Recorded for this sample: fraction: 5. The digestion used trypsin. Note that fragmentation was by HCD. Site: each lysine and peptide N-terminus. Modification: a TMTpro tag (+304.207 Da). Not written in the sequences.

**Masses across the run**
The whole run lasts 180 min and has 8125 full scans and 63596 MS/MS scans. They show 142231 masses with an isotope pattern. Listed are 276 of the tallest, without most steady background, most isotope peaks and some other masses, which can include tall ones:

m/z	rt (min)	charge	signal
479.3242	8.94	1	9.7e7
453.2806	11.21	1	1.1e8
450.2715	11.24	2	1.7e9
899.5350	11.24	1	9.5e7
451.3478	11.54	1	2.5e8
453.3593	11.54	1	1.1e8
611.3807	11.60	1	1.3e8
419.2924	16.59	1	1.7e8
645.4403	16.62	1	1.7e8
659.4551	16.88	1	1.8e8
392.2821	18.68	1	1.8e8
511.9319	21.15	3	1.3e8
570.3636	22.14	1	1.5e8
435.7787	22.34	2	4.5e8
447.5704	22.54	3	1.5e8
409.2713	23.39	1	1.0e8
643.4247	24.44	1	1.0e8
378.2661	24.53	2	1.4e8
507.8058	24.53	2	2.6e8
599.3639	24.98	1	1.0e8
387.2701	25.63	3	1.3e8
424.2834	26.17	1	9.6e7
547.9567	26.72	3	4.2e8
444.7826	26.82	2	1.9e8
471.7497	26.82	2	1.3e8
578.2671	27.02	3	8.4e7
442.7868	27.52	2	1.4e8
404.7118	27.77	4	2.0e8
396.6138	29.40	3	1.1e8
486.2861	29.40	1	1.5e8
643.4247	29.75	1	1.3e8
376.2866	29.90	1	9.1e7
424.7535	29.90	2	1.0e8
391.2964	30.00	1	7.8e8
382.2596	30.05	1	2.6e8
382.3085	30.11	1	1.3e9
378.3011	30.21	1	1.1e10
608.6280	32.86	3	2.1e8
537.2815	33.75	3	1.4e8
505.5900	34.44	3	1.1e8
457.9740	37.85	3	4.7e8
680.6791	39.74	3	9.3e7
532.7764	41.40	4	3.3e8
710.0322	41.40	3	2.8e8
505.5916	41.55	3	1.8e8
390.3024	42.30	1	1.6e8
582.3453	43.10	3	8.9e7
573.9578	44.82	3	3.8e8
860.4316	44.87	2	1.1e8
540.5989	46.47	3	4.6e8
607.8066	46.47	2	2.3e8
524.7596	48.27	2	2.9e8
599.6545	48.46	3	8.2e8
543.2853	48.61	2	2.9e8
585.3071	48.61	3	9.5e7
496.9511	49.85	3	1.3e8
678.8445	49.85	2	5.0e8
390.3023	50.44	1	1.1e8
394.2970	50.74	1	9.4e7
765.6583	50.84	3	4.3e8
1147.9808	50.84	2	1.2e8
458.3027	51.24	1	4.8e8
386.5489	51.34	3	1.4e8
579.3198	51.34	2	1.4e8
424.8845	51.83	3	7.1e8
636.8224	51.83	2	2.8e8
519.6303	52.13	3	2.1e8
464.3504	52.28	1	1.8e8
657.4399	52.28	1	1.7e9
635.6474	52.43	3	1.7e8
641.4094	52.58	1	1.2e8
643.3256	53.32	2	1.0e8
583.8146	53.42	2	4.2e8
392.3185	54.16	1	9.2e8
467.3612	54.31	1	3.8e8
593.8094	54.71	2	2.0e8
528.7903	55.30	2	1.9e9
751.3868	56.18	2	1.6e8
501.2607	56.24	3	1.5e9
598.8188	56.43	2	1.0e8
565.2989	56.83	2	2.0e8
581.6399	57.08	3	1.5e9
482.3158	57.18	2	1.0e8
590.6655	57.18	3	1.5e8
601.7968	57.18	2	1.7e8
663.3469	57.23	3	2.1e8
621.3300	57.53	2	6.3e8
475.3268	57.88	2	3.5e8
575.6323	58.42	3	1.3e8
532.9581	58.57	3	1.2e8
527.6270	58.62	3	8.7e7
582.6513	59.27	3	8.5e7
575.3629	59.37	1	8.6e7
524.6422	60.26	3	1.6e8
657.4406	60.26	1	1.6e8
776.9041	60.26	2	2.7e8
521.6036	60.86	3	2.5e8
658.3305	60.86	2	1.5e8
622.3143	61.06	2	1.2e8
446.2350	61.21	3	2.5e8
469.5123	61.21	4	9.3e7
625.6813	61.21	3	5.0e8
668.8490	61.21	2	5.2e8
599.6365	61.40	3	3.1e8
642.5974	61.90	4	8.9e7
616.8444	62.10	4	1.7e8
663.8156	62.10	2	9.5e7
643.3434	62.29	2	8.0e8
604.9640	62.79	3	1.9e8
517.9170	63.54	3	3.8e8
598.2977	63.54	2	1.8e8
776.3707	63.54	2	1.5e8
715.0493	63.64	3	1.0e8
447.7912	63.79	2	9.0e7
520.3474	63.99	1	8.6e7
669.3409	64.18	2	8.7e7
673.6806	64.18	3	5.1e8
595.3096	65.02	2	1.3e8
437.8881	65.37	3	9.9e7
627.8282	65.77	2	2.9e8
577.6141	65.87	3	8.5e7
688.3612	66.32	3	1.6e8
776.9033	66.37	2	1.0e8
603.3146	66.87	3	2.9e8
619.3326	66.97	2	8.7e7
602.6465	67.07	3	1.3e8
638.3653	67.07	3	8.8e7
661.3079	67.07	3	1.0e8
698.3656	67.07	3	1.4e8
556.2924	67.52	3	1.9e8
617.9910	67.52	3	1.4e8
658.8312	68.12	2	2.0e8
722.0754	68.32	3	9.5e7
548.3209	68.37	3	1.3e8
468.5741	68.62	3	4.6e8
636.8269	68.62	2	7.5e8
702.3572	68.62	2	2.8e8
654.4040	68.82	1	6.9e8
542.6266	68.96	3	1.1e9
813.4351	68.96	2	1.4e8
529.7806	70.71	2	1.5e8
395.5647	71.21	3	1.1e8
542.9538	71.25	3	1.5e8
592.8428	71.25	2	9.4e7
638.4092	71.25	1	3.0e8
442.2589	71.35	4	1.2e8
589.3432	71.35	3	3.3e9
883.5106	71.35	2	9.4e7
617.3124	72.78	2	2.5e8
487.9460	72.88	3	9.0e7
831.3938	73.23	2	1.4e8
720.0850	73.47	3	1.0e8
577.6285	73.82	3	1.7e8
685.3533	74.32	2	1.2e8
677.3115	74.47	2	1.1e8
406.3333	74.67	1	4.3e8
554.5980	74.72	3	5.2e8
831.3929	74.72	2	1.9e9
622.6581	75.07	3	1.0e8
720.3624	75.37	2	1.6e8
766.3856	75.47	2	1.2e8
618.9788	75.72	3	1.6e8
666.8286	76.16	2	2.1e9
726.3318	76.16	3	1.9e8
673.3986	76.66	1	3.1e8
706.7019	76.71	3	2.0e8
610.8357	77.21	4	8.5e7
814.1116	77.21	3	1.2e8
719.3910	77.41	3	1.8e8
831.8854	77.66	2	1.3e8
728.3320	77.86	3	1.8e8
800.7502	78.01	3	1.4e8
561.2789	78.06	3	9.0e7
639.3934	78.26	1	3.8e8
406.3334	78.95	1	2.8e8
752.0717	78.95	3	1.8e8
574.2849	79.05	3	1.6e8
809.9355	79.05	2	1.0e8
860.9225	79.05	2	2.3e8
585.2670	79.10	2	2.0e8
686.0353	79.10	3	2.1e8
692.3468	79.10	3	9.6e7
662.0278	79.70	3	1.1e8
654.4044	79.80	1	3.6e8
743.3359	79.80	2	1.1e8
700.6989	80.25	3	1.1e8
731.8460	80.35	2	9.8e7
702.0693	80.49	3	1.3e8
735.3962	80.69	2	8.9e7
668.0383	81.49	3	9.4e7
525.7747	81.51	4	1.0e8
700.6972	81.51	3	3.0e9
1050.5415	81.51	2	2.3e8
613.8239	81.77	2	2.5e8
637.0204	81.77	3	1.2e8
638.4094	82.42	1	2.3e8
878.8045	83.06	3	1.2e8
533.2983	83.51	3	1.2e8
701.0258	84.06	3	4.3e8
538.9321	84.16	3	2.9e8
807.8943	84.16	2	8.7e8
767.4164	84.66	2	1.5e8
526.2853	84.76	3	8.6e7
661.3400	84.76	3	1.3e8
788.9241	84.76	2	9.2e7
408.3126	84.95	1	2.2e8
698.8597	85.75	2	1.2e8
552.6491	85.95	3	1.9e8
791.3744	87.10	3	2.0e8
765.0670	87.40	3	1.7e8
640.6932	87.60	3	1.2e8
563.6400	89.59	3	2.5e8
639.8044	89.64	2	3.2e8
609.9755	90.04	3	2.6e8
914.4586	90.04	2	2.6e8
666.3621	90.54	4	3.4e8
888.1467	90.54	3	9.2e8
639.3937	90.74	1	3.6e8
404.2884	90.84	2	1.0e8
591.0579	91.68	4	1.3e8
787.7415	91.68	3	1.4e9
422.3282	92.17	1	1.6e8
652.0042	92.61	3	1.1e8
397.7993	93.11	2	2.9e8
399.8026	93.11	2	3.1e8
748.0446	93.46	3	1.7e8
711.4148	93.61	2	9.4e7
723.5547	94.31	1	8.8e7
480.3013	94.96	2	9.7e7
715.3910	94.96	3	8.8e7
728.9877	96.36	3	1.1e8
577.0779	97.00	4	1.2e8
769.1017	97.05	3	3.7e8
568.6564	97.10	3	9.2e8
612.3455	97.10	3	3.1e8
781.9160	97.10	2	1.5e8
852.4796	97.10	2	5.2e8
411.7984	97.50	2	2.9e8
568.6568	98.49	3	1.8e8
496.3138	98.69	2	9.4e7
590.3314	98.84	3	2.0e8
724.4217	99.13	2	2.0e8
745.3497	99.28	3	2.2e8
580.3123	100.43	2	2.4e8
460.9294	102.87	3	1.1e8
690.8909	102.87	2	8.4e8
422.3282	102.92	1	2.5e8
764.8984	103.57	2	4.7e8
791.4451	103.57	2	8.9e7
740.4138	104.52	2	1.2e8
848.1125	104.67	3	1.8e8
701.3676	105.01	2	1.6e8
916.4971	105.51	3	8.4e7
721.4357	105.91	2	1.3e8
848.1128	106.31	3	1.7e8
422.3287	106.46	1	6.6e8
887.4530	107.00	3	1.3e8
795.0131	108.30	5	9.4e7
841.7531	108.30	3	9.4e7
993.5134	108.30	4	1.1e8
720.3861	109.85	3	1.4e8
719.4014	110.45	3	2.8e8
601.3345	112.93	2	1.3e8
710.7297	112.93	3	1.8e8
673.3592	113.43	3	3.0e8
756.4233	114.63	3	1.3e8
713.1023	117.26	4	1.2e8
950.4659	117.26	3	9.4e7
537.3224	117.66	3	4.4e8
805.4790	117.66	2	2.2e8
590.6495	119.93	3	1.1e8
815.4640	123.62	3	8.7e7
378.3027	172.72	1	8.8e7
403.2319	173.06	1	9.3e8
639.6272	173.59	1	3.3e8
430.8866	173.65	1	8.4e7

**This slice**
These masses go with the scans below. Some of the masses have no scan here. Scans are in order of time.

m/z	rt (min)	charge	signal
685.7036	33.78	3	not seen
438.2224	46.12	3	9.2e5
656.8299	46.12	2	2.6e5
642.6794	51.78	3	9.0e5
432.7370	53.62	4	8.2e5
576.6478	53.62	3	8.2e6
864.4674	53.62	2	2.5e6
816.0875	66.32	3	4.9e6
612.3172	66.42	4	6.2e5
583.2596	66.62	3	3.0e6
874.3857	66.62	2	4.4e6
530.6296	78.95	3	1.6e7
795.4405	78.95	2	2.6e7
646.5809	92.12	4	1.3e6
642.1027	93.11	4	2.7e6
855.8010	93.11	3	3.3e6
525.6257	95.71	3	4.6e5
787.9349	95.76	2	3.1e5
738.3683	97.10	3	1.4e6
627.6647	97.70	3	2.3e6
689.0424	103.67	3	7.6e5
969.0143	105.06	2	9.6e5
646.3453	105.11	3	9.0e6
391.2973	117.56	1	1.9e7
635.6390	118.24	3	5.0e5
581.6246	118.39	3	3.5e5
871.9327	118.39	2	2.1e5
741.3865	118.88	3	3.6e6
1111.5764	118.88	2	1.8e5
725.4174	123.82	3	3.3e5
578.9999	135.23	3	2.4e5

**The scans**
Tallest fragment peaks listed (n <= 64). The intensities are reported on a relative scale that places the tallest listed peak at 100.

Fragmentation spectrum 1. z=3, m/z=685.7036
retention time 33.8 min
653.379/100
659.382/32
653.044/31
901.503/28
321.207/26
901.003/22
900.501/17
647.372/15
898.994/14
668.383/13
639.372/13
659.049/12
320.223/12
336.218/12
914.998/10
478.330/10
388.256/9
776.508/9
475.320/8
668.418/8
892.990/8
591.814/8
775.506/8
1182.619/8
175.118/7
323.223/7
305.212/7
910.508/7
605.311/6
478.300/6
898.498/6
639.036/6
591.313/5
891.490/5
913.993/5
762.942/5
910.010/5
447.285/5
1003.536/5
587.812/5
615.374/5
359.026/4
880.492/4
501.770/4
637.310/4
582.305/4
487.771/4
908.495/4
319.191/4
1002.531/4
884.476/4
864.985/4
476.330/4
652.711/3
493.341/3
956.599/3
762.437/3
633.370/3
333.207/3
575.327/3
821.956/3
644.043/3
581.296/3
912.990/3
Identified fragments:
ion	m/z
y1 +R	175.118
y4 +PAK	775.506
y4 2+	388.256
y7 +EPT[Phospho]	1182.619
y7 2+	591.814
b3 +EGR	647.372
y6-H3PO4 2+	478.300
b8-H3PO4 2+	591.313
b11-H3PO4 2+	891.490
parent-H3PO4 3+	652.711
tag ion	305.212
parent-H3PO4 3+ M+1	653.044
y4 M+1	776.508
Rank 1: EGRPQEPT[Phospho]PAKR with an M+1 precursor
Confidence: 45%
Runners-up: none in contention

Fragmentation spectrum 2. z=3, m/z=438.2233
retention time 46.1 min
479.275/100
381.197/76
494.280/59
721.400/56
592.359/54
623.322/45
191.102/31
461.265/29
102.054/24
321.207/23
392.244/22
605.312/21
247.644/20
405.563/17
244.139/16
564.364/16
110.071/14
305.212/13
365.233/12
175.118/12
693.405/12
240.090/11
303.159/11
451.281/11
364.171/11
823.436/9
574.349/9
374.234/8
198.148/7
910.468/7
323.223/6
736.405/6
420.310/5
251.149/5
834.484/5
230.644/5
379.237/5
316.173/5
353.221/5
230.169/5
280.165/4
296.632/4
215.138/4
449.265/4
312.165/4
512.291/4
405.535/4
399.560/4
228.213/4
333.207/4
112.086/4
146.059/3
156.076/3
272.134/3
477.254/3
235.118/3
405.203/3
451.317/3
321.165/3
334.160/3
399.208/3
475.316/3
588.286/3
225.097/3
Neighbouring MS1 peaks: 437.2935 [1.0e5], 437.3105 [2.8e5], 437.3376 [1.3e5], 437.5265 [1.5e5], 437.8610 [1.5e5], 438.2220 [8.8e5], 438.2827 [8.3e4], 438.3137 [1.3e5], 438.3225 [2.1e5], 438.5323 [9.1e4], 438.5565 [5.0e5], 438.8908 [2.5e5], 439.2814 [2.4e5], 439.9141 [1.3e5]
Identified fragments:
ion	m/z
y1 +R	175.118
y3 2+ +HS[Phospho]	240.090
y4 2+ +L	296.632
b1 +S	392.244
b2 +S	479.275
b3 +L	592.359
b4 +E	721.400
b5 +L	834.484
y2-H3PO4	244.139
y3-H3PO4	381.197
y3-H3PO4 2+	191.102
y4-H3PO4	494.280
y4-H3PO4 2+	247.644
y5-H3PO4	623.322
y5-H3PO4 2+	312.165
y6-H3PO4	736.405
y7-H3PO4	823.436
b2-H2O	461.265
b3-H2O	574.349
a2	451.281
a3	564.364
a4	693.405
parent-H3PO4 3+	405.563
LH internal	251.149
imm. E	102.054
imm. H	110.071
imm. R-NH3	112.086
tag ion	305.212
Rank 1: SSLELHS[Phospho]R
Confidence: 99%
Runners-up: none in contention

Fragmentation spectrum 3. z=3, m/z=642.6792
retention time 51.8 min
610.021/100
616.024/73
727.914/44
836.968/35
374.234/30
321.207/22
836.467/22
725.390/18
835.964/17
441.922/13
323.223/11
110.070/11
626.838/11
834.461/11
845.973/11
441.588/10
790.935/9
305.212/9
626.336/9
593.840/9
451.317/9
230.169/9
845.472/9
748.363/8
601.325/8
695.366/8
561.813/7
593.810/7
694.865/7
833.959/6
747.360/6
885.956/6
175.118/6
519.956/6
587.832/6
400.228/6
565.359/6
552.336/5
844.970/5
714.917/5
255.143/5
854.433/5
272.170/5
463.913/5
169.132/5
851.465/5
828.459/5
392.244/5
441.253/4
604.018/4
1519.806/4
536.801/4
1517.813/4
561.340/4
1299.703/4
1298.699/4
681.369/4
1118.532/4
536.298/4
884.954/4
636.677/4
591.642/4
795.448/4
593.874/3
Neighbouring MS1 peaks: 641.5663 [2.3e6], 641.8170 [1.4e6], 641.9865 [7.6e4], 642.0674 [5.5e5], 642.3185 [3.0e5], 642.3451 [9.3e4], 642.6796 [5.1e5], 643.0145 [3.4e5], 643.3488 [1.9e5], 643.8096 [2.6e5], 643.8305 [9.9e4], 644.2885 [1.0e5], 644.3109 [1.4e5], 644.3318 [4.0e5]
Identified fragments:
ion	m/z
y1 +R	175.118
y2 +P	272.170
y3 +Q	400.228
y6 +PVE	725.390
y7 +E	854.433
y10 2+ +PAK	727.914
b4 2+	536.801
b5 2+ +E	601.325
b6 +P	1298.699
y2-NH3	255.143
b5-H3PO4 2+	552.336
b8-H3PO4 2+	714.917
parent-H3PO4 3+	610.021
parent-H2O 3+	636.677
tag ion	305.212
b6 M+1	1299.703
Rank 1: S[Phospho]PAKEPVEQPR
Confidence: 98%
Runners-up: none in contention

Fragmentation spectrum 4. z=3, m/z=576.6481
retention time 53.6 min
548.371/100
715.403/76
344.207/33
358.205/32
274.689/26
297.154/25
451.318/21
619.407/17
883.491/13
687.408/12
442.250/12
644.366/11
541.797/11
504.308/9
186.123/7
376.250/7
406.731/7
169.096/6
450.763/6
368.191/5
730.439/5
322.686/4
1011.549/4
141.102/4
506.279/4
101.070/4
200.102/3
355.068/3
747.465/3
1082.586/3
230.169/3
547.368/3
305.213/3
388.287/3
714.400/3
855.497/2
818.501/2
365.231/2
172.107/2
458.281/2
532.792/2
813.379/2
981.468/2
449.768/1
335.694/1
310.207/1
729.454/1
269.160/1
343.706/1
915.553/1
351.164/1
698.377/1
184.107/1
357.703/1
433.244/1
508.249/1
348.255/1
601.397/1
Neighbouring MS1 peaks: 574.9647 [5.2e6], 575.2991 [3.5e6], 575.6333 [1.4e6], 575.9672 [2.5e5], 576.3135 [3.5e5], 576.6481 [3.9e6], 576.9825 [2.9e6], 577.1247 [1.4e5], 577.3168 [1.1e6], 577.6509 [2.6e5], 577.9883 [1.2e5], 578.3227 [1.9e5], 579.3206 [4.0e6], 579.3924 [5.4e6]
Identified fragments:
ion	m/z
y1 +K	451.318
y2 +P	548.371
y2 2+	274.689
y3 +A	619.407
y3 2+	310.207
y4 +Q	747.465
y5 +A	818.501
y6 +P	915.553
y6 2+	458.281
b1 +A	376.250
b2 +Q	504.308
b5 +AS[Phospho]A	813.379
b7 +PA	981.468
y3-H2O	601.397
y4-H2O	729.454
y4-NH3	730.439
y6-NH3 2+	449.768
b4-H3PO4	644.366
b5-H3PO4	715.403
b7-H3PO4	883.491
b8-H3PO4	1011.549
b9-H3PO4	1082.586
a1	348.255
AP-CO internal	141.102
AP internal	169.096
QA-CO internal	172.107
QA internal	200.102
PAQ internal	297.154
APAQ internal	368.191
imm. Q	101.070
tag ion	305.213
Rank 1: AQAS[Phospho]APAQAPK
Confidence: 95%
Runners-up: none in contention

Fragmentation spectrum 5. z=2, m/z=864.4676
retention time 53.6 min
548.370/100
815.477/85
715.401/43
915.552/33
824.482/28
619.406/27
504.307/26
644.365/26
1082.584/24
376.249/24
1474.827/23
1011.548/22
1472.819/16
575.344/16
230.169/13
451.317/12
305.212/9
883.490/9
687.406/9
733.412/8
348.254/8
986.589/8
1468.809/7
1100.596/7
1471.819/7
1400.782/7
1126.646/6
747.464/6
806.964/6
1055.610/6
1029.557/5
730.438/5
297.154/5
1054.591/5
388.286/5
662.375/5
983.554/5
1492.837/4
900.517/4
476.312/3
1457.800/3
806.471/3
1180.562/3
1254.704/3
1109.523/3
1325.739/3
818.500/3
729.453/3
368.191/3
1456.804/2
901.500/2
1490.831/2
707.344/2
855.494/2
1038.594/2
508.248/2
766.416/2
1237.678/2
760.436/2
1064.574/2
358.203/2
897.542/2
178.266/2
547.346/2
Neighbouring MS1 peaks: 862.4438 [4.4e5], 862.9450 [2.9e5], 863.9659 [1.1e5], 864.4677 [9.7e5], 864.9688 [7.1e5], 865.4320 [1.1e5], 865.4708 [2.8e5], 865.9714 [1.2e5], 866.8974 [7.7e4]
Same neutral mass as scan 4, in a different charge state and at about the same time. Shared peaks include scan 4's b1, b2, y1, y2, y3, y4, y5 and y6.
Identified fragments:
ion	m/z
y1 +K	451.317
y2 +P	548.370
y3 +A	619.406
y4 +Q	747.464
y5 +A	818.500
y6 +P	915.552
y7 +A	986.589
b1 +A	376.249
b2 +Q	504.307
b3 +A	575.344
b8	1109.523
b9 +A	1180.562
y4-H2O	729.453
y4-NH3	730.438
y8-H3PO4	1055.610
y9-H3PO4	1126.646
y10-H3PO4	1254.704
b4-H3PO4	644.365
b5-H3PO4	715.401
b7-H3PO4	883.490
b8-H3PO4	1011.548
b9-H3PO4	1082.584
a1	348.254
a2	476.312
a3	547.346
parent-H3PO4 2+	815.477
PAQ internal	297.154
APAQ internal	368.191
tag ion	305.212
Rank 1: AQAS[Phospho]APAQAPK
Confidence: 98%
Runners-up: none in contention

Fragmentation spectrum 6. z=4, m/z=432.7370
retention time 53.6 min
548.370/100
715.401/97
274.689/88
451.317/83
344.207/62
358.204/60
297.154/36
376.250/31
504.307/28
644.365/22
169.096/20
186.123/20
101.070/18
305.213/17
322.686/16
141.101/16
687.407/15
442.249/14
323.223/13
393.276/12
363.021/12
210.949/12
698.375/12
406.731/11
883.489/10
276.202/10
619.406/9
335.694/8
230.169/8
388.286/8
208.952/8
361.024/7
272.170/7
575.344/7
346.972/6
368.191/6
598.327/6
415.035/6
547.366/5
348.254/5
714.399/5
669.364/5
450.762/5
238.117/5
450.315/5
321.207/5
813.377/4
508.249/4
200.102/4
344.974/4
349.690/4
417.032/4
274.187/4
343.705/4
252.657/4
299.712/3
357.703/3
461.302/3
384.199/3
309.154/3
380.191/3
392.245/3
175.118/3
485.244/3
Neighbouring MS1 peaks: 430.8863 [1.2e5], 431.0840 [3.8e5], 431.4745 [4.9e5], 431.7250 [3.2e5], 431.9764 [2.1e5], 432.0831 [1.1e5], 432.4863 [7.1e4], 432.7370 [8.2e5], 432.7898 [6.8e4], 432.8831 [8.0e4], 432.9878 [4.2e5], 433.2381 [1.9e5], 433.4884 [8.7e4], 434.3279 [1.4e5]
Same neutral mass as scan 5, in a different charge state and at about the same time. Recurring here: scan 5's b1, b2, b3, y1, y2 and y3.
Identified fragments:
ion	m/z
y1 +K	451.317
y2 +P	548.370
y2 2+	274.689
y3 +A	619.406
b1 +A	376.250
b2 +Q	504.307
b3 +A	575.344
b5 +S[Phospho]A	813.377
b4-H3PO4	644.365
b5-H3PO4	715.401
b7-H3PO4	883.489
a1	348.254
AP-CO internal	141.101
AP internal	169.096
QA internal	200.102
PAQ internal	297.154
APAQ internal	368.191
imm. Q	101.070
tag ion	305.213
Rank 1: AQAS[Phospho]APAQAPK
Confidence: 99%
Runners-up: none in contention

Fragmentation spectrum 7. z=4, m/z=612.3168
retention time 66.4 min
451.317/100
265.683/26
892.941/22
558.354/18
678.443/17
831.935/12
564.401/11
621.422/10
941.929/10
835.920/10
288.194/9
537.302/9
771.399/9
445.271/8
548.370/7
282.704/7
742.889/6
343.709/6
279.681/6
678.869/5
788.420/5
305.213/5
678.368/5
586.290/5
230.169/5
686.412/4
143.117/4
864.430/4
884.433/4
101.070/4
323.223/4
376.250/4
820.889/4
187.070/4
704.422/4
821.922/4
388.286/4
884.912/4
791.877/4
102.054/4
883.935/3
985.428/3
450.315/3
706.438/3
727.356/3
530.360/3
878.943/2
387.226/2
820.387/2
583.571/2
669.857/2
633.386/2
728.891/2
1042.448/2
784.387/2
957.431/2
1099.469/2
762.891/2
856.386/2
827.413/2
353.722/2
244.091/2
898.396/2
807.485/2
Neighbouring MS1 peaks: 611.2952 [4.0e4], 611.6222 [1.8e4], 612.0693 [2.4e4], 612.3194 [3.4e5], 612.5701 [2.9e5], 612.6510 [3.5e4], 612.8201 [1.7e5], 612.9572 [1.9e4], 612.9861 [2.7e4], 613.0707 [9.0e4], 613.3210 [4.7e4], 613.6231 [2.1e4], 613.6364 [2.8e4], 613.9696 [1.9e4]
Identified fragments:
ion	m/z
y1 +K	451.317
y2 +L	564.401
y2 2+	282.704
y3 +G	621.422
y4 +G	678.443
y5 +E	807.485
y13 2+	788.420
y14 2+ +S	831.935
b1 +A	376.250
b4 +S[Phospho]LQ	784.387
b8 2+	586.290
b11 2+ +PGQ	727.356
b12 2+ +E	791.877
b13 2+ +G	820.387
b14 2+ +E	884.912
b16 2+ +GG	941.929
b2-H3PO4	445.271
b3-H3PO4	558.354
b4-H3PO4	686.412
b8-H3PO4 2+	537.302
b11-H3PO4 2+	678.368
b12-H3PO4 2+	742.889
b13-H3PO4 2+	771.399
b14-H3PO4 2+	835.920
b15-H3PO4 2+	864.430
b16-H3PO4 2+	892.941
EG internal	187.070
GEG internal	244.091
imm. Q	101.070
imm. E	102.054
tag ion	305.213
b11-H3PO4 2+ M+1	678.869
b13 2+ M+1	820.889
Rank 1: AS[Phospho]LQSGSRPGQEGEGGLK
Confidence: 99%
Runners-up: none in contention

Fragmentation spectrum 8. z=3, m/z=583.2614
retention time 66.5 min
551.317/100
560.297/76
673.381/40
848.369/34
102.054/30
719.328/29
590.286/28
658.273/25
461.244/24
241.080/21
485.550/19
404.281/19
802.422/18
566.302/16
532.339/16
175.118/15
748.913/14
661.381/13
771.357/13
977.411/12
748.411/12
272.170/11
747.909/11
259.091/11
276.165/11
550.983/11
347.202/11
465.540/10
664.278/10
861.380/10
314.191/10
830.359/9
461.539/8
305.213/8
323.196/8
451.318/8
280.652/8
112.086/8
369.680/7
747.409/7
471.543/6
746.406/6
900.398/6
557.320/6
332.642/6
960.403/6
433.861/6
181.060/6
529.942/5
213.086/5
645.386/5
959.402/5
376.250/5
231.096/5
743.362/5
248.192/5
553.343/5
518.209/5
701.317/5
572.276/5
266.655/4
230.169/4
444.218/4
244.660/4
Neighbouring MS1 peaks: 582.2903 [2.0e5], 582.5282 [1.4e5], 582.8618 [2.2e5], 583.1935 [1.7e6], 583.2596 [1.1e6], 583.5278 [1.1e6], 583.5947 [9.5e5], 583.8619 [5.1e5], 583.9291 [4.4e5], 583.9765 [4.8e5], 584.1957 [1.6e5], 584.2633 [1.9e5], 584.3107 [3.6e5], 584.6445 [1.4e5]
Identified fragments:
ion	m/z
y1 +R	175.118
y2 +T	276.165
y3 +A	347.202
y4 +N	461.244
y5 +E	590.286
y6 +E	719.328
y7 +E	848.369
y8 +E	977.411
b1 +A	376.250
b3 +S[Phospho]D	658.273
b4 +L	771.357
b5 +E	900.398
y4-NH3	444.218
y5-H2O	572.276
y6-H2O	701.317
y7-H2O	830.359
y8-H2O	959.402
b3-H3PO4	560.297
b4-H3PO4	673.381
b5-H3PO4	802.422
a4	743.362
EE-CO internal	231.096
EE-H2O internal	241.080
EE internal	259.091
imm. E	102.054
imm. R-NH3	112.086
tag ion	305.213
y8-H2O M+1	960.403
Rank 1: AS[Phospho]DLEEEENATR
Confidence: 99%
Runners-up: none in contention

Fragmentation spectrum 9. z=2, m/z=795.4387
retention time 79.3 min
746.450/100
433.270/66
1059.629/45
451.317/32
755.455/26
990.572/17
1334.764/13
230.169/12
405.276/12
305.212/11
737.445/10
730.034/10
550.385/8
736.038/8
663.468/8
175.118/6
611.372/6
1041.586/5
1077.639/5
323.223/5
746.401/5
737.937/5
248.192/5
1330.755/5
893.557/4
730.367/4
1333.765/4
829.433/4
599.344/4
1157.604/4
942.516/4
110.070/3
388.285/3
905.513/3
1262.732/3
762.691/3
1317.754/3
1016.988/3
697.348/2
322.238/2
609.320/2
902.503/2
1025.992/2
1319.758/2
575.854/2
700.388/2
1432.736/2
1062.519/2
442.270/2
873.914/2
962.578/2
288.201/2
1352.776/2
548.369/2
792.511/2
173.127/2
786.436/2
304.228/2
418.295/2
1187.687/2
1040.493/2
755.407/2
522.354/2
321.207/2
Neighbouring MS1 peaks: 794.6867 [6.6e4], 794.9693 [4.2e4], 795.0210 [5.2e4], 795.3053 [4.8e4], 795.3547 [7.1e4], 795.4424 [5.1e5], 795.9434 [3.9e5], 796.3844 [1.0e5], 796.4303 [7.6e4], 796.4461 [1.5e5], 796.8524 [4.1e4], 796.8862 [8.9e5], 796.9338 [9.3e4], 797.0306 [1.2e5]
Identified fragments:
ion	m/z
y1 +K	451.317
y2 +V	550.385
y3 +L	663.468
y4 +E	792.511
y5 +T	893.557
y7 +PS[Phospho]	1157.604
b1 +Q	433.270
b6	1040.493
y6-H3PO4	962.578
y7-H3PO4	1059.629
b3-H3PO4	599.344
b4-H3PO4	700.388
b5-H3PO4	829.433
b6-H3PO4	942.516
b7-H3PO4	1041.586
a1	405.276
parent-H3PO4 2+	746.450
parent-H2O 2+	786.436
tag ion	305.212
Rank 1: QPS[Phospho]TELVK
Confidence: 98%
Runners-up: none in contention

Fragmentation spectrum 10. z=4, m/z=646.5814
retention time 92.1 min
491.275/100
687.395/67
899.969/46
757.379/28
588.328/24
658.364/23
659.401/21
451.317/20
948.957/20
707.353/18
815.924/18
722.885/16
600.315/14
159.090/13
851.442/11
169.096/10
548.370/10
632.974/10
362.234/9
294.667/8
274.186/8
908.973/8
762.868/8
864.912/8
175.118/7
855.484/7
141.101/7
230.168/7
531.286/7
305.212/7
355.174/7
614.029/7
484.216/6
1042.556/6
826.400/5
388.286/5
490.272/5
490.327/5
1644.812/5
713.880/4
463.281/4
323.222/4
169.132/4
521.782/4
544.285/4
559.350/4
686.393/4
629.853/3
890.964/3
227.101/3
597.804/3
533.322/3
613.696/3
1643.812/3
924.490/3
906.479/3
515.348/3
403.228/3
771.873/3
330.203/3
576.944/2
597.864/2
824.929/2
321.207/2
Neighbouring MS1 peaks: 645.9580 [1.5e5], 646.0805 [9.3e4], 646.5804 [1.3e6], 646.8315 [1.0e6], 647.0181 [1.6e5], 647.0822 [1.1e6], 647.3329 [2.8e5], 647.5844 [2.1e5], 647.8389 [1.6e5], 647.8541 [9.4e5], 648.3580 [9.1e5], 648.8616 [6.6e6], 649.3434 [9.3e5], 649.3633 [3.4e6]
Identified fragments:
ion	m/z
y1 +R	175.118
y2 +V	274.186
y3 +E	403.228
y4 +Q	531.286
y6 +PE	757.379
y9 2+ +GKS[Phospho]	707.353
y10 2+ +E	771.873
y11 2+ +W	864.912
y11 3+	576.944
y13 2+ +PA	948.957
y13 3+	632.974
b1 +G	362.234
b2 +E	491.275
b3 +P	588.328
b4 +V	687.395
b6 +PA	855.484
y7-H3PO4	826.400
y8-H3PO4 2+	629.853
y9-H3PO4 2+	658.364
y10-H3PO4 2+	722.885
y10-H2O 2+	762.868
y11-H3PO4 2+	815.924
y12-H3PO4 2+	851.442
y13-H3PO4 2+	899.969
a2	463.281
a4	659.401
PA-CO internal	141.101
PA internal	169.096
EP internal	227.101
PAW internal	355.174
PAWE internal	484.216
GK internal	490.327
imm. W	159.090
tag ion	305.212
Rank 1: GEPVPAWEGKS[Phospho]PEQEVR
Confidence: 99%
Runners-up: none in contention

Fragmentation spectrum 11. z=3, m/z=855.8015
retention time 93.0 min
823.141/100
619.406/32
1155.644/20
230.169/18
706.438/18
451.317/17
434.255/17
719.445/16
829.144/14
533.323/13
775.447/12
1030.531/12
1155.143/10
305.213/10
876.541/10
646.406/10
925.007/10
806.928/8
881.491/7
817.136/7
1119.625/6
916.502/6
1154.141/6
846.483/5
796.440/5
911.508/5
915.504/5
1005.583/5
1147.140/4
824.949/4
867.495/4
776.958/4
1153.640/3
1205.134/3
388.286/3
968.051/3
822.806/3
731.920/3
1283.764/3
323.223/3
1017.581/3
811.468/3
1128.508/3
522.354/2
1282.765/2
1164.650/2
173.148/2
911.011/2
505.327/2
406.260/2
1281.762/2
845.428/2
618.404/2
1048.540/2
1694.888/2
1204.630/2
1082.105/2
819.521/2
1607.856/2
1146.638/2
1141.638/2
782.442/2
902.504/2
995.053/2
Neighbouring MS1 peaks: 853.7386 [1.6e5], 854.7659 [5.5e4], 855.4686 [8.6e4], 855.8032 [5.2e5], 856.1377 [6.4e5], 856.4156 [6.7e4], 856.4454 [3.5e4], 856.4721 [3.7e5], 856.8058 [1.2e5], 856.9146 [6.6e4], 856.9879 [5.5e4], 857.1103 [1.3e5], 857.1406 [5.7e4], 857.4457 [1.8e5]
Identified fragments:
ion	m/z
y1 +K	451.317
y2 +A	522.354
y3 +P	619.406
y4 +S	706.438
y5 +L	819.521
y6 +G	876.541
y7 +E	1005.583
y8 2+ +K	719.445
y9 2+ +D	776.958
b1 +E	434.255
b2 +V	533.323
b3 +I	646.406
b4 +E	775.447
b5 +A	846.483
b7 +S[Phospho]D	1128.508
b9 2+ +KE	845.428
y10-H3PO4 2+	811.468
y12-H3PO4 2+	911.508
y13-H3PO4 2+	968.051
y14-H3PO4 2+	1017.581
b6-H3PO4	915.504
b7-H3PO4	1030.531
b8-H3PO4 2+	731.920
b9-H3PO4 2+	796.440
b10-H3PO4 2+	824.949
b11-H3PO4 2+	881.491
b12-H3PO4 2+	925.007
a1	406.260
a2	505.327
parent-H3PO4 3+	823.141
tag ion	305.213
Rank 1: EVIEAS[Phospho]DKEGLSPAK
Confidence: 99%
Runners-up: none in contention

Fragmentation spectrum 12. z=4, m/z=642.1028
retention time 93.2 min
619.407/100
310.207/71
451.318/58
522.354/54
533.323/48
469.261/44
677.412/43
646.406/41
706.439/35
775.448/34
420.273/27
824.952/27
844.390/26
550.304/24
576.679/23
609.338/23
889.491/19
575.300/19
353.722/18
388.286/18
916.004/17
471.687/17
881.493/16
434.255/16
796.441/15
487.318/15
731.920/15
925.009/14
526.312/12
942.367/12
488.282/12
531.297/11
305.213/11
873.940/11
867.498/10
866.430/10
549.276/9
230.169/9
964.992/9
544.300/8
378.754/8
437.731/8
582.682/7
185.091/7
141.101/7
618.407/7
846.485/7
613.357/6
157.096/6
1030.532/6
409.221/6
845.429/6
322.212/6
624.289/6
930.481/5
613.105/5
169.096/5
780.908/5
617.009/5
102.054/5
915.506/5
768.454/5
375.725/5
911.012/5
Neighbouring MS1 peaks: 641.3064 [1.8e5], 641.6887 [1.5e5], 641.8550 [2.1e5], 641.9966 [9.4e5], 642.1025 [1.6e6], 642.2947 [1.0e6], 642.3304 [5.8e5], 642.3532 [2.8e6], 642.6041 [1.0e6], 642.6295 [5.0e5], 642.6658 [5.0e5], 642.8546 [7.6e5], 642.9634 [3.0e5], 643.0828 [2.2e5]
The same neutral mass as scan 11, at another charge and at about the same time. The peaks in common include that scan's b3, b4, b5, b9 2+, y1, y2, y3 and y4.
Identified fragments:
ion	m/z
y1 +K	451.318
y2 +A	522.354
y3 +P	619.407
y3 2+	310.207
y4 +S	706.439
y4 2+	353.722
b1 +E	434.255
b2 +V	533.323
b3 +I	646.406
b4 +E	775.448
b5 +A	846.485
b8 2+ +S[Phospho]DK	780.908
b9 2+ +E	845.429
b10 2+ +G	873.940
b11 2+ +L	930.481
b6-H3PO4	915.506
b7-H3PO4	1030.532
b8-H3PO4 2+	731.920
b9-H3PO4 2+	796.441
b10-H3PO4 2+	824.952
b11-H3PO4 2+	881.493
b12-H3PO4 2+	925.009
b12-H2O 2+	964.992
a3	618.407
PA-CO internal	141.101
SP-CO internal	157.096
PA internal	169.096
SP internal	185.091
imm. E	102.054
tag ion	305.213
Rank 1: EVIEAS[Phospho]DKEGLSPAK
Confidence: 98%
Runners-up: none in contention

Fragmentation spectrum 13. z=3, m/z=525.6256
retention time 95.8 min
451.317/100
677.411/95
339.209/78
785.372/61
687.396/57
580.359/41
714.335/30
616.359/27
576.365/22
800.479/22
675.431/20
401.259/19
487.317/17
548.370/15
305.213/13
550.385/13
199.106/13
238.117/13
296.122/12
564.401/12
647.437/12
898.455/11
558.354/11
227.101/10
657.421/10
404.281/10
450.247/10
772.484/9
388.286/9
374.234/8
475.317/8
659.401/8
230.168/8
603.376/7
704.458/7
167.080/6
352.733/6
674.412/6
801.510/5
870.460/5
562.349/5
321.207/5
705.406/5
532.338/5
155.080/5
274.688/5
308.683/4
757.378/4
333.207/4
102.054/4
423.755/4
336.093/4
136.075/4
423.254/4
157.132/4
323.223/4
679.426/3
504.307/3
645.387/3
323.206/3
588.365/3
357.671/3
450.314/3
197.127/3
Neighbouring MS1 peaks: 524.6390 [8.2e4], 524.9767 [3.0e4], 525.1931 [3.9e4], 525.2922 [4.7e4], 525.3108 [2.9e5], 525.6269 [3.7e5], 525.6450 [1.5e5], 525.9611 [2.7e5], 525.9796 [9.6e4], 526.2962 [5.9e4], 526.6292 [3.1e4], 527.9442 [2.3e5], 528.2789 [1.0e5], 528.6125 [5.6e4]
Identified fragments:
ion	m/z
y1 +K	451.317
y2 +E	580.359
y3 +P	677.411
y3 2+	339.209
b3 +S[Phospho]LE	714.335
b4 +A	785.372
b5 +I	898.455
y2-H2O	562.349
y3-H2O	659.401
y4-H2O	772.484
b2-H3PO4	487.317
b3-H3PO4	616.359
b4-H3PO4	687.396
b5-H3PO4	800.479
a4	757.378
a5	870.460
PE-CO internal	199.106
PE internal	227.101
imm. E	102.054
tag ion	305.213
Rank 1: S[Phospho]LEAIPEK
Confidence: 98%
Runners-up: none in contention

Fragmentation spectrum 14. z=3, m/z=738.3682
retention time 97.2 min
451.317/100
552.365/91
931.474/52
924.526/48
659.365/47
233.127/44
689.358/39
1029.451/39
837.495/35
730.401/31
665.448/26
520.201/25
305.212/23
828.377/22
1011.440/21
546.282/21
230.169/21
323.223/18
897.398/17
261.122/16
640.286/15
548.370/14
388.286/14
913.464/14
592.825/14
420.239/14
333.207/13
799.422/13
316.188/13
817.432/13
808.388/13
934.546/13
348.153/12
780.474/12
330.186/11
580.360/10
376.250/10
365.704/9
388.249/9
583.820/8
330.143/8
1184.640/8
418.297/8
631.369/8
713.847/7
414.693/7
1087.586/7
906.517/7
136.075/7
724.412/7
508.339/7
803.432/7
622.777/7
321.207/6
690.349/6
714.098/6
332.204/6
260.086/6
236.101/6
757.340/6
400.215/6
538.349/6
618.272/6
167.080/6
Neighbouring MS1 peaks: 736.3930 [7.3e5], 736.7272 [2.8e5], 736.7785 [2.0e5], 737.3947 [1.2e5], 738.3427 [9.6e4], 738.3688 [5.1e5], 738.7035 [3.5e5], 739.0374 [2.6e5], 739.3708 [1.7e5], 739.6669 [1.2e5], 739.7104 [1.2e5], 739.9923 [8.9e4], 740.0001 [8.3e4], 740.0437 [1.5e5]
Identified fragments:
ion	m/z
y1 +K	451.317
y2 +T	552.365
y3 +L	665.448
y4 +D	780.474
y5 +G	837.495
y6 +S	924.526
y7 +Y	1087.586
y8 +P	1184.640
y8 2+	592.825
b1 +D	420.239
b4 +GS[Phospho]L	757.340
b5 +A	828.377
b7 +SN	1029.451
y6-H2O	906.517
y8-H2O 2+	583.820
b3-H3PO4	546.282
b4-H3PO4	659.365
b5-H3PO4	730.401
b6-H3PO4	817.432
b6-H2O	897.398
b7-H3PO4	931.474
b7-H2O	1011.440
PY-CO internal	233.127
SGD internal	260.086
PY internal	261.122
PYS-H2O internal	330.143
PYS internal	348.153
PYSGD internal	520.201
imm. Y	136.075
tag ion	305.212
Rank 1: DGS[Phospho]LASNPYSGDLTK
Confidence: 98%
Runners-up: none in contention

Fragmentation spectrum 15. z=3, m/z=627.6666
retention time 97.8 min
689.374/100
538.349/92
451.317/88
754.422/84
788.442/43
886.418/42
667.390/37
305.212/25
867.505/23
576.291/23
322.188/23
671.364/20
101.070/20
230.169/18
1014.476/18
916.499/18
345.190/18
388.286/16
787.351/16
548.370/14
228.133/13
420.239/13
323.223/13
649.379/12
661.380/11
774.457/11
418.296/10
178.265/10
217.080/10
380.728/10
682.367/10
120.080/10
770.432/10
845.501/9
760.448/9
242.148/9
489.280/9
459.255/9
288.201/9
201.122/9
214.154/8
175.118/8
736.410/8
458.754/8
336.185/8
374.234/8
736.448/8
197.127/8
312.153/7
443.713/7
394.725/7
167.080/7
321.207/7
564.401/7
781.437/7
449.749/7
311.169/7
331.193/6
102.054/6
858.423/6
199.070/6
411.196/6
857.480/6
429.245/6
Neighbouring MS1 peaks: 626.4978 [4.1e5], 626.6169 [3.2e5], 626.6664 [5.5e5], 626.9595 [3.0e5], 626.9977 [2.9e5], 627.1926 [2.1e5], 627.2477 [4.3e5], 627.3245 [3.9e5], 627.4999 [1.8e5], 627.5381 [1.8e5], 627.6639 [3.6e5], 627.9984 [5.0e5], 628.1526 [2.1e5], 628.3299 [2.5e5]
Identified fragments:
ion	m/z
y1 +K	451.317
y2 +S	538.349
y3 +E	667.390
y4 +S	754.422
y5 +L	867.505
b1 +D	420.239
b4 +SS[Phospho]L	787.351
b5 +V	886.418
b6 +Q	1014.476
y3-H2O	649.379
y4-H2O	736.410
y6-H2O 2+	489.280
b3-H3PO4	576.291
b4-H3PO4	689.374
b5-H3PO4	788.442
b6-H3PO4	916.499
a5	858.423
SE-H2O internal	199.070
LS internal	201.122
QL-CO internal	214.154
SE internal	217.080
VQ internal	228.133
QL internal	242.148
imm. Q	101.070
imm. E	102.054
tag ion	305.212
Rank 1: DSS[Phospho]LVQLSESK
Confidence: 65%
Runners-up: DS[Phospho]SLVQLSESK [30%]
Same sequence; the site is what is uncertain.

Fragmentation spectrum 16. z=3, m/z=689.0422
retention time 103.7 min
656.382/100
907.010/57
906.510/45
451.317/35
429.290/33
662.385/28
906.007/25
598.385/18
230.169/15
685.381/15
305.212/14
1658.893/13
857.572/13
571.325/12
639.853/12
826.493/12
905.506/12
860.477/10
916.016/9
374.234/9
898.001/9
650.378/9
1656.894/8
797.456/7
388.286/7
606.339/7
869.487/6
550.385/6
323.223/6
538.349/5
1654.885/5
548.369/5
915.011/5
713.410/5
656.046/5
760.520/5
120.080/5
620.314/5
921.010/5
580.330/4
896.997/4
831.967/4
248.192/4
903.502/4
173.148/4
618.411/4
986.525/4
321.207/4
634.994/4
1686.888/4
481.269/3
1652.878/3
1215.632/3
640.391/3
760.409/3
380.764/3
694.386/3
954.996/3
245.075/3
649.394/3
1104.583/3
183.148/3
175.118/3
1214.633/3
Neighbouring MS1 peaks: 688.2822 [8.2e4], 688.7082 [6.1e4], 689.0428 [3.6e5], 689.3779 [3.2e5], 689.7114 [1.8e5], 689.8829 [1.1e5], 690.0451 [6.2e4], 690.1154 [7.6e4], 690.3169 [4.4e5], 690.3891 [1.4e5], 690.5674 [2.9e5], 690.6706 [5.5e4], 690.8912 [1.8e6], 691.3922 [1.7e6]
Identified fragments:
ion	m/z
y1 +K	451.317
y2 +F	598.385
y3 +D	713.410
y4 +L	826.493
y6 +YD	1104.583
y8 2+ +GK	797.456
b3 2+ +S[Phospho]GK	481.269
b5 2+ +YD	620.314
b5-H3PO4 2+	571.325
b7-H3PO4 2+	685.381
parent-H3PO4 3+	656.382
imm. F	120.080
tag ion	305.212
Rank 1: S[Phospho]GKYDLDFK
Confidence: 99%
Runners-up: none in contention

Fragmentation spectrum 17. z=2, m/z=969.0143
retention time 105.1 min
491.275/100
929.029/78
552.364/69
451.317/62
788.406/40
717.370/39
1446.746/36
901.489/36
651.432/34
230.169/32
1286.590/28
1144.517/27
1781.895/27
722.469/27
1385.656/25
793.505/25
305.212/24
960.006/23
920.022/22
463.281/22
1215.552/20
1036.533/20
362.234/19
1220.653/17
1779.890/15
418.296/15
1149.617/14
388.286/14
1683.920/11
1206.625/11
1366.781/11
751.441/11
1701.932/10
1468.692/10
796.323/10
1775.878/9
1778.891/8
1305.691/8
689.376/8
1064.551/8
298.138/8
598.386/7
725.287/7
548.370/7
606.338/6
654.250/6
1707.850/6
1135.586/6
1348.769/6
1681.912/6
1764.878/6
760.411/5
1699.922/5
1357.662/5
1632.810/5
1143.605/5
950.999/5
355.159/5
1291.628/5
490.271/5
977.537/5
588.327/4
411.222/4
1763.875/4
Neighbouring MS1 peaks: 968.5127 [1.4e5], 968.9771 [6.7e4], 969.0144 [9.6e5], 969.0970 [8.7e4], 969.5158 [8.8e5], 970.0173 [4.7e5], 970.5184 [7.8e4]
Identified fragments:
ion	m/z
y1 +K	451.317
y2 +T	552.364
y3 +V	651.432
y4 +A	722.469
y5 +A	793.505
y6 +Y[Phospho]	1036.533
y7 +L	1149.617
y8 +A	1220.653
y10 +PE	1446.746
b1 +G	362.234
b2 +E	491.275
b3 +P	588.327
b4 +E	717.370
b5 +A	788.406
b6 +L	901.489
b7 +Y[Phospho]	1144.517
b8 +A	1215.552
b9 +A	1286.590
b10 +V	1385.656
b11-H2O	1468.692
a2	463.281
a4	689.376
a5	760.411
a10	1357.662
parent-H3PO4 2+	920.022
parent-H2O 2+	960.006
PEA internal	298.138
PEAL internal	411.222
PEALY[Phospho] internal	654.250
PEALY[Phospho]A internal	725.287
tag ion	305.212
Rank 1: GEPEALY[Phospho]AAVTK
Confidence: 99%
Runners-up: none in contention

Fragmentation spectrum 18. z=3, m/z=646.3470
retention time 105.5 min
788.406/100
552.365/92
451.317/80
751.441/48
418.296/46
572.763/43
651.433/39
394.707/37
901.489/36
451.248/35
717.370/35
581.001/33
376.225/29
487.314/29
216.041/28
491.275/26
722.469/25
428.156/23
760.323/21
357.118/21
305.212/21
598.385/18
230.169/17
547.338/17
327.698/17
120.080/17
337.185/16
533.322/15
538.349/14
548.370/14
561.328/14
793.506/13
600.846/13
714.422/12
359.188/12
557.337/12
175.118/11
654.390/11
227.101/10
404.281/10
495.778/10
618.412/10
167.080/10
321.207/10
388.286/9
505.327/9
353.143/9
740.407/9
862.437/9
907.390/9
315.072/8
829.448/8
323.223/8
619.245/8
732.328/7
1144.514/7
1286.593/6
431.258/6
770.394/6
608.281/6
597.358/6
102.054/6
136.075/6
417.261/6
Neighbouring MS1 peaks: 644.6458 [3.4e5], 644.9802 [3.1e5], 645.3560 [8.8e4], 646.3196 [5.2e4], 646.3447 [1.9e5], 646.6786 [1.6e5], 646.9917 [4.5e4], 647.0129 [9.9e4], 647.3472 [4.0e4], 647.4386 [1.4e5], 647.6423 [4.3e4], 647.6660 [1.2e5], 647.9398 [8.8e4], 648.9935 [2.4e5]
The same neutral mass as scan 17, at another charge and at about the same time. Shared peaks include scan 17's b6, b7, b9, y1, y2, y3, y4 and y5.
Identified fragments:
ion	m/z
y1 +K	451.317
y2 +T	552.365
y3 +V	651.433
y4 +A	722.469
y5 +A	793.506
b2 +GE	491.275
b4 +PE	717.370
b5 +A	788.406
b6 +L	901.489
b7 +Y[Phospho]	1144.514
b9 +AA	1286.593
b5-H2O	770.394
ALY[Phospho] internal	428.156
imm. E	102.054
imm. Y	136.075
imm. Y(ph)	216.041
tag ion	305.212
Rank 1: GEPEALY[Phospho]AAVTK
Confidence: 99%
Runners-up: none in contention

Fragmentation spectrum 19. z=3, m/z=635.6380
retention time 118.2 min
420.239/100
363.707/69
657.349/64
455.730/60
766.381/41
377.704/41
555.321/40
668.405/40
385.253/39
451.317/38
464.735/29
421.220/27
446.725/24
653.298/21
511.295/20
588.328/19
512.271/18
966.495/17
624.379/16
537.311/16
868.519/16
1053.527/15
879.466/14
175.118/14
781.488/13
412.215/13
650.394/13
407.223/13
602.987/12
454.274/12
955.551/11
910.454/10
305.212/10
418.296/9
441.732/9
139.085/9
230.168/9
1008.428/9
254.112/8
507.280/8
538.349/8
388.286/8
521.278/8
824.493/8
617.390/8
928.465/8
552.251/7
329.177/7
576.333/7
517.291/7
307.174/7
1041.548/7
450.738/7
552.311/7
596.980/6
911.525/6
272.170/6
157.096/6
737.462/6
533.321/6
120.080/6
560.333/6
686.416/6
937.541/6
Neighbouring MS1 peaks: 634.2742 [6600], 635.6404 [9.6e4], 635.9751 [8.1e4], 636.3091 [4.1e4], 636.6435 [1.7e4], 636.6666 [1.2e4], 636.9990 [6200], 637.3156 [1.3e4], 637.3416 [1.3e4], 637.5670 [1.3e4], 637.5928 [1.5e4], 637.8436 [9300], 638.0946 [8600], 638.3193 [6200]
Identified fragments:
ion	m/z
y1 +R	175.118
y3 +PL	385.253
y4 +S[Phospho]	552.251
y5 +T	653.298
y6 +I	766.381
y7 +I	879.466
y8 +S	966.495
y9 +S	1053.527
b1 +D	420.239
b2 +P	517.291
b3 +A	588.328
y4-H3PO4	454.274
y5-H3PO4	555.321
y6-H3PO4	668.405
y7-H3PO4	781.488
y8-H3PO4	868.519
y9-H3PO4	955.551
b4-H3PO4	657.349
b7-H3PO4	928.465
b7-H2O	1008.428
b8-H3PO4	1041.548
a3	560.333
tag ion	305.212
Rank 1: DPAS[Phospho]PSSIITS[Phospho]PLR
Confidence: 99%
Runners-up: none in contention

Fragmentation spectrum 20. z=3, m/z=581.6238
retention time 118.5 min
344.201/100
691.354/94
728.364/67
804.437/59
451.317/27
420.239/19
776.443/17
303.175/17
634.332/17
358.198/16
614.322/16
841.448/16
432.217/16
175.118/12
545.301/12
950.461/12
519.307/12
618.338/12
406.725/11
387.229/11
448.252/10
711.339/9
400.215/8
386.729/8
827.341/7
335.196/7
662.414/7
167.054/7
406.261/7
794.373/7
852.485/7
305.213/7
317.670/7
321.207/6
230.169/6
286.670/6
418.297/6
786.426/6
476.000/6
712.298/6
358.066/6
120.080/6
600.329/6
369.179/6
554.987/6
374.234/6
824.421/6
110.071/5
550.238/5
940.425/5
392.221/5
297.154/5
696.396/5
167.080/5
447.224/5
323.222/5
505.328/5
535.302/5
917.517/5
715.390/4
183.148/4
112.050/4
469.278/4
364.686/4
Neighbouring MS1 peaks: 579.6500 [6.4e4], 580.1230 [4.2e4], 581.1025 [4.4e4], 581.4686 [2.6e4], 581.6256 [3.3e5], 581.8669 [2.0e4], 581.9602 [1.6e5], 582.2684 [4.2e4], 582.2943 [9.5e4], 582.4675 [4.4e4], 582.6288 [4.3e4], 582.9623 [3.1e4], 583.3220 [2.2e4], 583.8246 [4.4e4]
Identified fragments:
ion	m/z
y1 +R	175.118
y2 +Q	303.175
y3 +E	432.217
y4 +L	545.301
y5 +S[Phospho]	712.298
b1 +D	420.239
b2 +V	519.307
b3 +D	634.332
b4 +G	691.354
b5 +L	804.437
b6 +L	917.517
y5-H3PO4	614.322
y6-H3PO4	728.364
y6-H3PO4 2+	364.686
y7-H3PO4	841.448
b5-H2O	786.426
a5	776.443
tag ion	305.213
Rank 1: DVDGLLNS[Phospho]LEQR
Confidence: 99%
Runners-up: none in contention

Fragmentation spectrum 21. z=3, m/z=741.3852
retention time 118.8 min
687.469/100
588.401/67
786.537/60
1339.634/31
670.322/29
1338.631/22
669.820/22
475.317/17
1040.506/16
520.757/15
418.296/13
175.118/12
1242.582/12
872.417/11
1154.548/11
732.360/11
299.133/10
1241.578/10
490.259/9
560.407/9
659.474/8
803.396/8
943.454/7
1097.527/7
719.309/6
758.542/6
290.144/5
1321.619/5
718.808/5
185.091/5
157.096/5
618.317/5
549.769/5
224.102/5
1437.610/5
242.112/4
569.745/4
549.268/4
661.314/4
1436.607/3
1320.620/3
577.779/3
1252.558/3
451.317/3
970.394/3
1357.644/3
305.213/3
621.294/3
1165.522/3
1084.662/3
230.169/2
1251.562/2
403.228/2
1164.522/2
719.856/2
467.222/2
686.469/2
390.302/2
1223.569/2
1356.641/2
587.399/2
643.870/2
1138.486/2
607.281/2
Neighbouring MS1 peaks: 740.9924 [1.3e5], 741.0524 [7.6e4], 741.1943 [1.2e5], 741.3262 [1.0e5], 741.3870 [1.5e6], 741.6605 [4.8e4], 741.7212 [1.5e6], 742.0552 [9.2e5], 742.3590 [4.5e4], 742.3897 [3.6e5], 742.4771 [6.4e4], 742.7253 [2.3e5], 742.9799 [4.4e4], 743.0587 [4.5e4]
Identified fragments:
ion	m/z
y1 +R	175.118
y2 +D	290.144
y3 +I	403.228
y4 +S	490.259
y5 +Q	618.317
y6 +N	732.360
y7 +A	803.396
y8 +S[Phospho]	970.394
y10 +PA	1138.486
y10 2+	569.745
y14	1436.607
y14 2+	718.808
b1 +L	418.296
b2 +G	475.317
b3 +L	588.401
b4 +V	687.469
b5 +V	786.537
b9	1084.662
y8-H3PO4	872.417
y9-H3PO4	943.454
y10-H3PO4	1040.506
y10-H3PO4 2+	520.757
y11-H3PO4	1097.527
y11-H3PO4 2+	549.268
y12-H3PO4	1154.548
y12-H3PO4 2+	577.779
y13-H3PO4	1241.578
y13-H3PO4 2+	621.294
y14-H3PO4	1338.631
y14-H3PO4 2+	669.820
a1	390.302
a3	560.407
a4	659.474
a5	758.542
PS-CO internal	157.096
PS internal	185.091
PSG-H2O internal	224.102
PSG internal	242.112
PSGG internal	299.133
PSGGPA internal	467.222
tag ion	305.213
y11-H3PO4 2+ M+1	549.769
y14-H3PO4 2+ M+1	670.322
y14 2+ M+1	719.309
y13-H3PO4 M+1	1242.582
y14-H3PO4 M+1	1339.634
y14 M+1	1437.610
Rank 1: LGLVVPSGGPAS[Phospho]ANQSIDR
Confidence: 99%
Runners-up: none in contention

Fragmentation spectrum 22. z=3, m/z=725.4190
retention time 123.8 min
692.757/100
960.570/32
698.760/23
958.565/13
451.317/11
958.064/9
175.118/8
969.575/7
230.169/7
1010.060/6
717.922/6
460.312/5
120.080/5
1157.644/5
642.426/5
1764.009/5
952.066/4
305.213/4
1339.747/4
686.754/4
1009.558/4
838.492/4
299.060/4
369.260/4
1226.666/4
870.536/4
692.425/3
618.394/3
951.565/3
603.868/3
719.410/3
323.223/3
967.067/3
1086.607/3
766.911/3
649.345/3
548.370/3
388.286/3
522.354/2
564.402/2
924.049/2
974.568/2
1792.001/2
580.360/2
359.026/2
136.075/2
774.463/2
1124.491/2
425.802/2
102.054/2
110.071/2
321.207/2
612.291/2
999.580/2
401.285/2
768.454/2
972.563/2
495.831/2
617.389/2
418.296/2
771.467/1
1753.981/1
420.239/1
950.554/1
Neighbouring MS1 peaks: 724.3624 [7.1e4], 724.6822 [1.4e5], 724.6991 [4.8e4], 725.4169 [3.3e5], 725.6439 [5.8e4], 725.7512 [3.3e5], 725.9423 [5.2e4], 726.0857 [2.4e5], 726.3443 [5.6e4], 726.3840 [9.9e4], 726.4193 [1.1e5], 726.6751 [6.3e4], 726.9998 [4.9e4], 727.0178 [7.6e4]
Identified fragments:
ion	m/z
y1 +R	175.118
y3 +LI	401.285
y5 +IQ	642.426
y6 +E	771.467
y7 +V	870.536
y8 +E	999.580
y9 +S	1086.607
y10 +A	1157.644
b1 2+ +K	369.260
b2 2+ +L	425.802
b8 2+	766.911
y11-H3PO4	1226.666
y12-H3PO4	1339.747
b3-H3PO4 2+	460.312
b4-H3PO4 2+	495.831
b6-H3PO4 2+	603.868
b8-H3PO4 2+	717.922
b9-H3PO4 2+	774.463
b10-H3PO4 2+	838.492
parent-H3PO4 3+	692.757
parent-H2O 3+	719.410
imm. E	102.054
tag ion	305.213
Rank 1: KLS[Phospho]ASEVEIQLIR
Confidence: 99%
Runners-up: none in contention

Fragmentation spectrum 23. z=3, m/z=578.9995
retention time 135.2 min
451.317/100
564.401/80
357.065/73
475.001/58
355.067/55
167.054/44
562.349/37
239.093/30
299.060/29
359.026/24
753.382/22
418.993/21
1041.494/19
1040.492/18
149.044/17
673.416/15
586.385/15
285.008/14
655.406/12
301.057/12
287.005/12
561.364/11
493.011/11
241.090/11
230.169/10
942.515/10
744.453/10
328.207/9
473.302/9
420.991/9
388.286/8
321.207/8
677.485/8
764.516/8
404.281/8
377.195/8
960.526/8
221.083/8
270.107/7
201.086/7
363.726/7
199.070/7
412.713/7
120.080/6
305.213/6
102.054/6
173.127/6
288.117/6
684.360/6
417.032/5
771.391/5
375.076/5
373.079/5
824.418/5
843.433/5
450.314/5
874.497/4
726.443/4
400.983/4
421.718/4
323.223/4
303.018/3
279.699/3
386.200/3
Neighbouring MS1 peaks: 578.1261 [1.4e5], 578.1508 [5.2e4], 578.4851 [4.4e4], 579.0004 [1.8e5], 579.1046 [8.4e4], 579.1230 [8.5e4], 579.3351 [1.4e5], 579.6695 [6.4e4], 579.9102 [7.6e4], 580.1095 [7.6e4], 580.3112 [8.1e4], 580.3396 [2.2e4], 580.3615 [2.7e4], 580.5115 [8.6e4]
Identified fragments:
ion	m/z
y1 +K	451.317
y2 +L	564.401
y3 +L	677.485
y4 +S	764.516
b1 +V	404.281
b3 +S[Phospho]L	684.360
b4 +S	771.391
b2-H3PO4	473.302
b3-H3PO4	586.385
b4-H3PO4	673.416
b4-H2O	753.382
b5-H3PO4	744.453
b5-H2O	824.418
b7-H3PO4	960.526
b7-H2O	1040.492
SAE-H2O internal	270.107
SAE internal	288.117
imm. E	102.054
tag ion	305.213
b7-H2O M+1	1041.494
Rank 1: VS[Phospho]LSAESLLK
Confidence: 99%
Runners-up: none in contention

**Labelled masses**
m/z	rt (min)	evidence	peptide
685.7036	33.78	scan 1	EGRPQEPT[Phospho]PAKR with an M+1 precursor (only a guess)
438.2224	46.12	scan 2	SSLELHS[Phospho]R
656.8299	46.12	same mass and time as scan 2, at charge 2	SSLELHS[Phospho]R
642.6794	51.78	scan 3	S[Phospho]PAKEPVEQPR
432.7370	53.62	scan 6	AQAS[Phospho]APAQAPK
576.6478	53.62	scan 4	AQAS[Phospho]APAQAPK
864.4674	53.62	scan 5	AQAS[Phospho]APAQAPK
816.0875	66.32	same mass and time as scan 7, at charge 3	AS[Phospho]LQSGSRPGQEGEGGLK
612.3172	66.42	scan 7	AS[Phospho]LQSGSRPGQEGEGGLK
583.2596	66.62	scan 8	AS[Phospho]DLEEEENATR
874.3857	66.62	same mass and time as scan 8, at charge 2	AS[Phospho]DLEEEENATR
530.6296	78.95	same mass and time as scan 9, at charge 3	QPS[Phospho]TELVK
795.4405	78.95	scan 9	QPS[Phospho]TELVK
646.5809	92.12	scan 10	GEPVPAWEGKS[Phospho]PEQEVR
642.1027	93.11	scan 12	EVIEAS[Phospho]DKEGLSPAK
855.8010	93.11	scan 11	EVIEAS[Phospho]DKEGLSPAK
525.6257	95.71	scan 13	S[Phospho]LEAIPEK
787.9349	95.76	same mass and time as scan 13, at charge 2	S[Phospho]LEAIPEK
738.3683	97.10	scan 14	DGS[Phospho]LASNPYSGDLTK
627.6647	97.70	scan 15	DSS[Phospho]LVQLSESK (site uncertain)
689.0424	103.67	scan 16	S[Phospho]GKYDLDFK
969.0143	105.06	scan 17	GEPEALY[Phospho]AAVTK
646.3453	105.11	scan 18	GEPEALY[Phospho]AAVTK
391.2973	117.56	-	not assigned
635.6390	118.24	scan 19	DPAS[Phospho]PSSIITS[Phospho]PLR
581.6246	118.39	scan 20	DVDGLLNS[Phospho]LEQR
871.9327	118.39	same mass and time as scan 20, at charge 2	DVDGLLNS[Phospho]LEQR
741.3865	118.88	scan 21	LGLVVPSGGPAS[Phospho]ANQSIDR
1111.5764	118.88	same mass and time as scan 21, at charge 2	LGLVVPSGGPAS[Phospho]ANQSIDR
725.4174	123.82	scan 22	KLS[Phospho]ASEVEIQLIR
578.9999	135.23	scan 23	VS[Phospho]LSAESLLK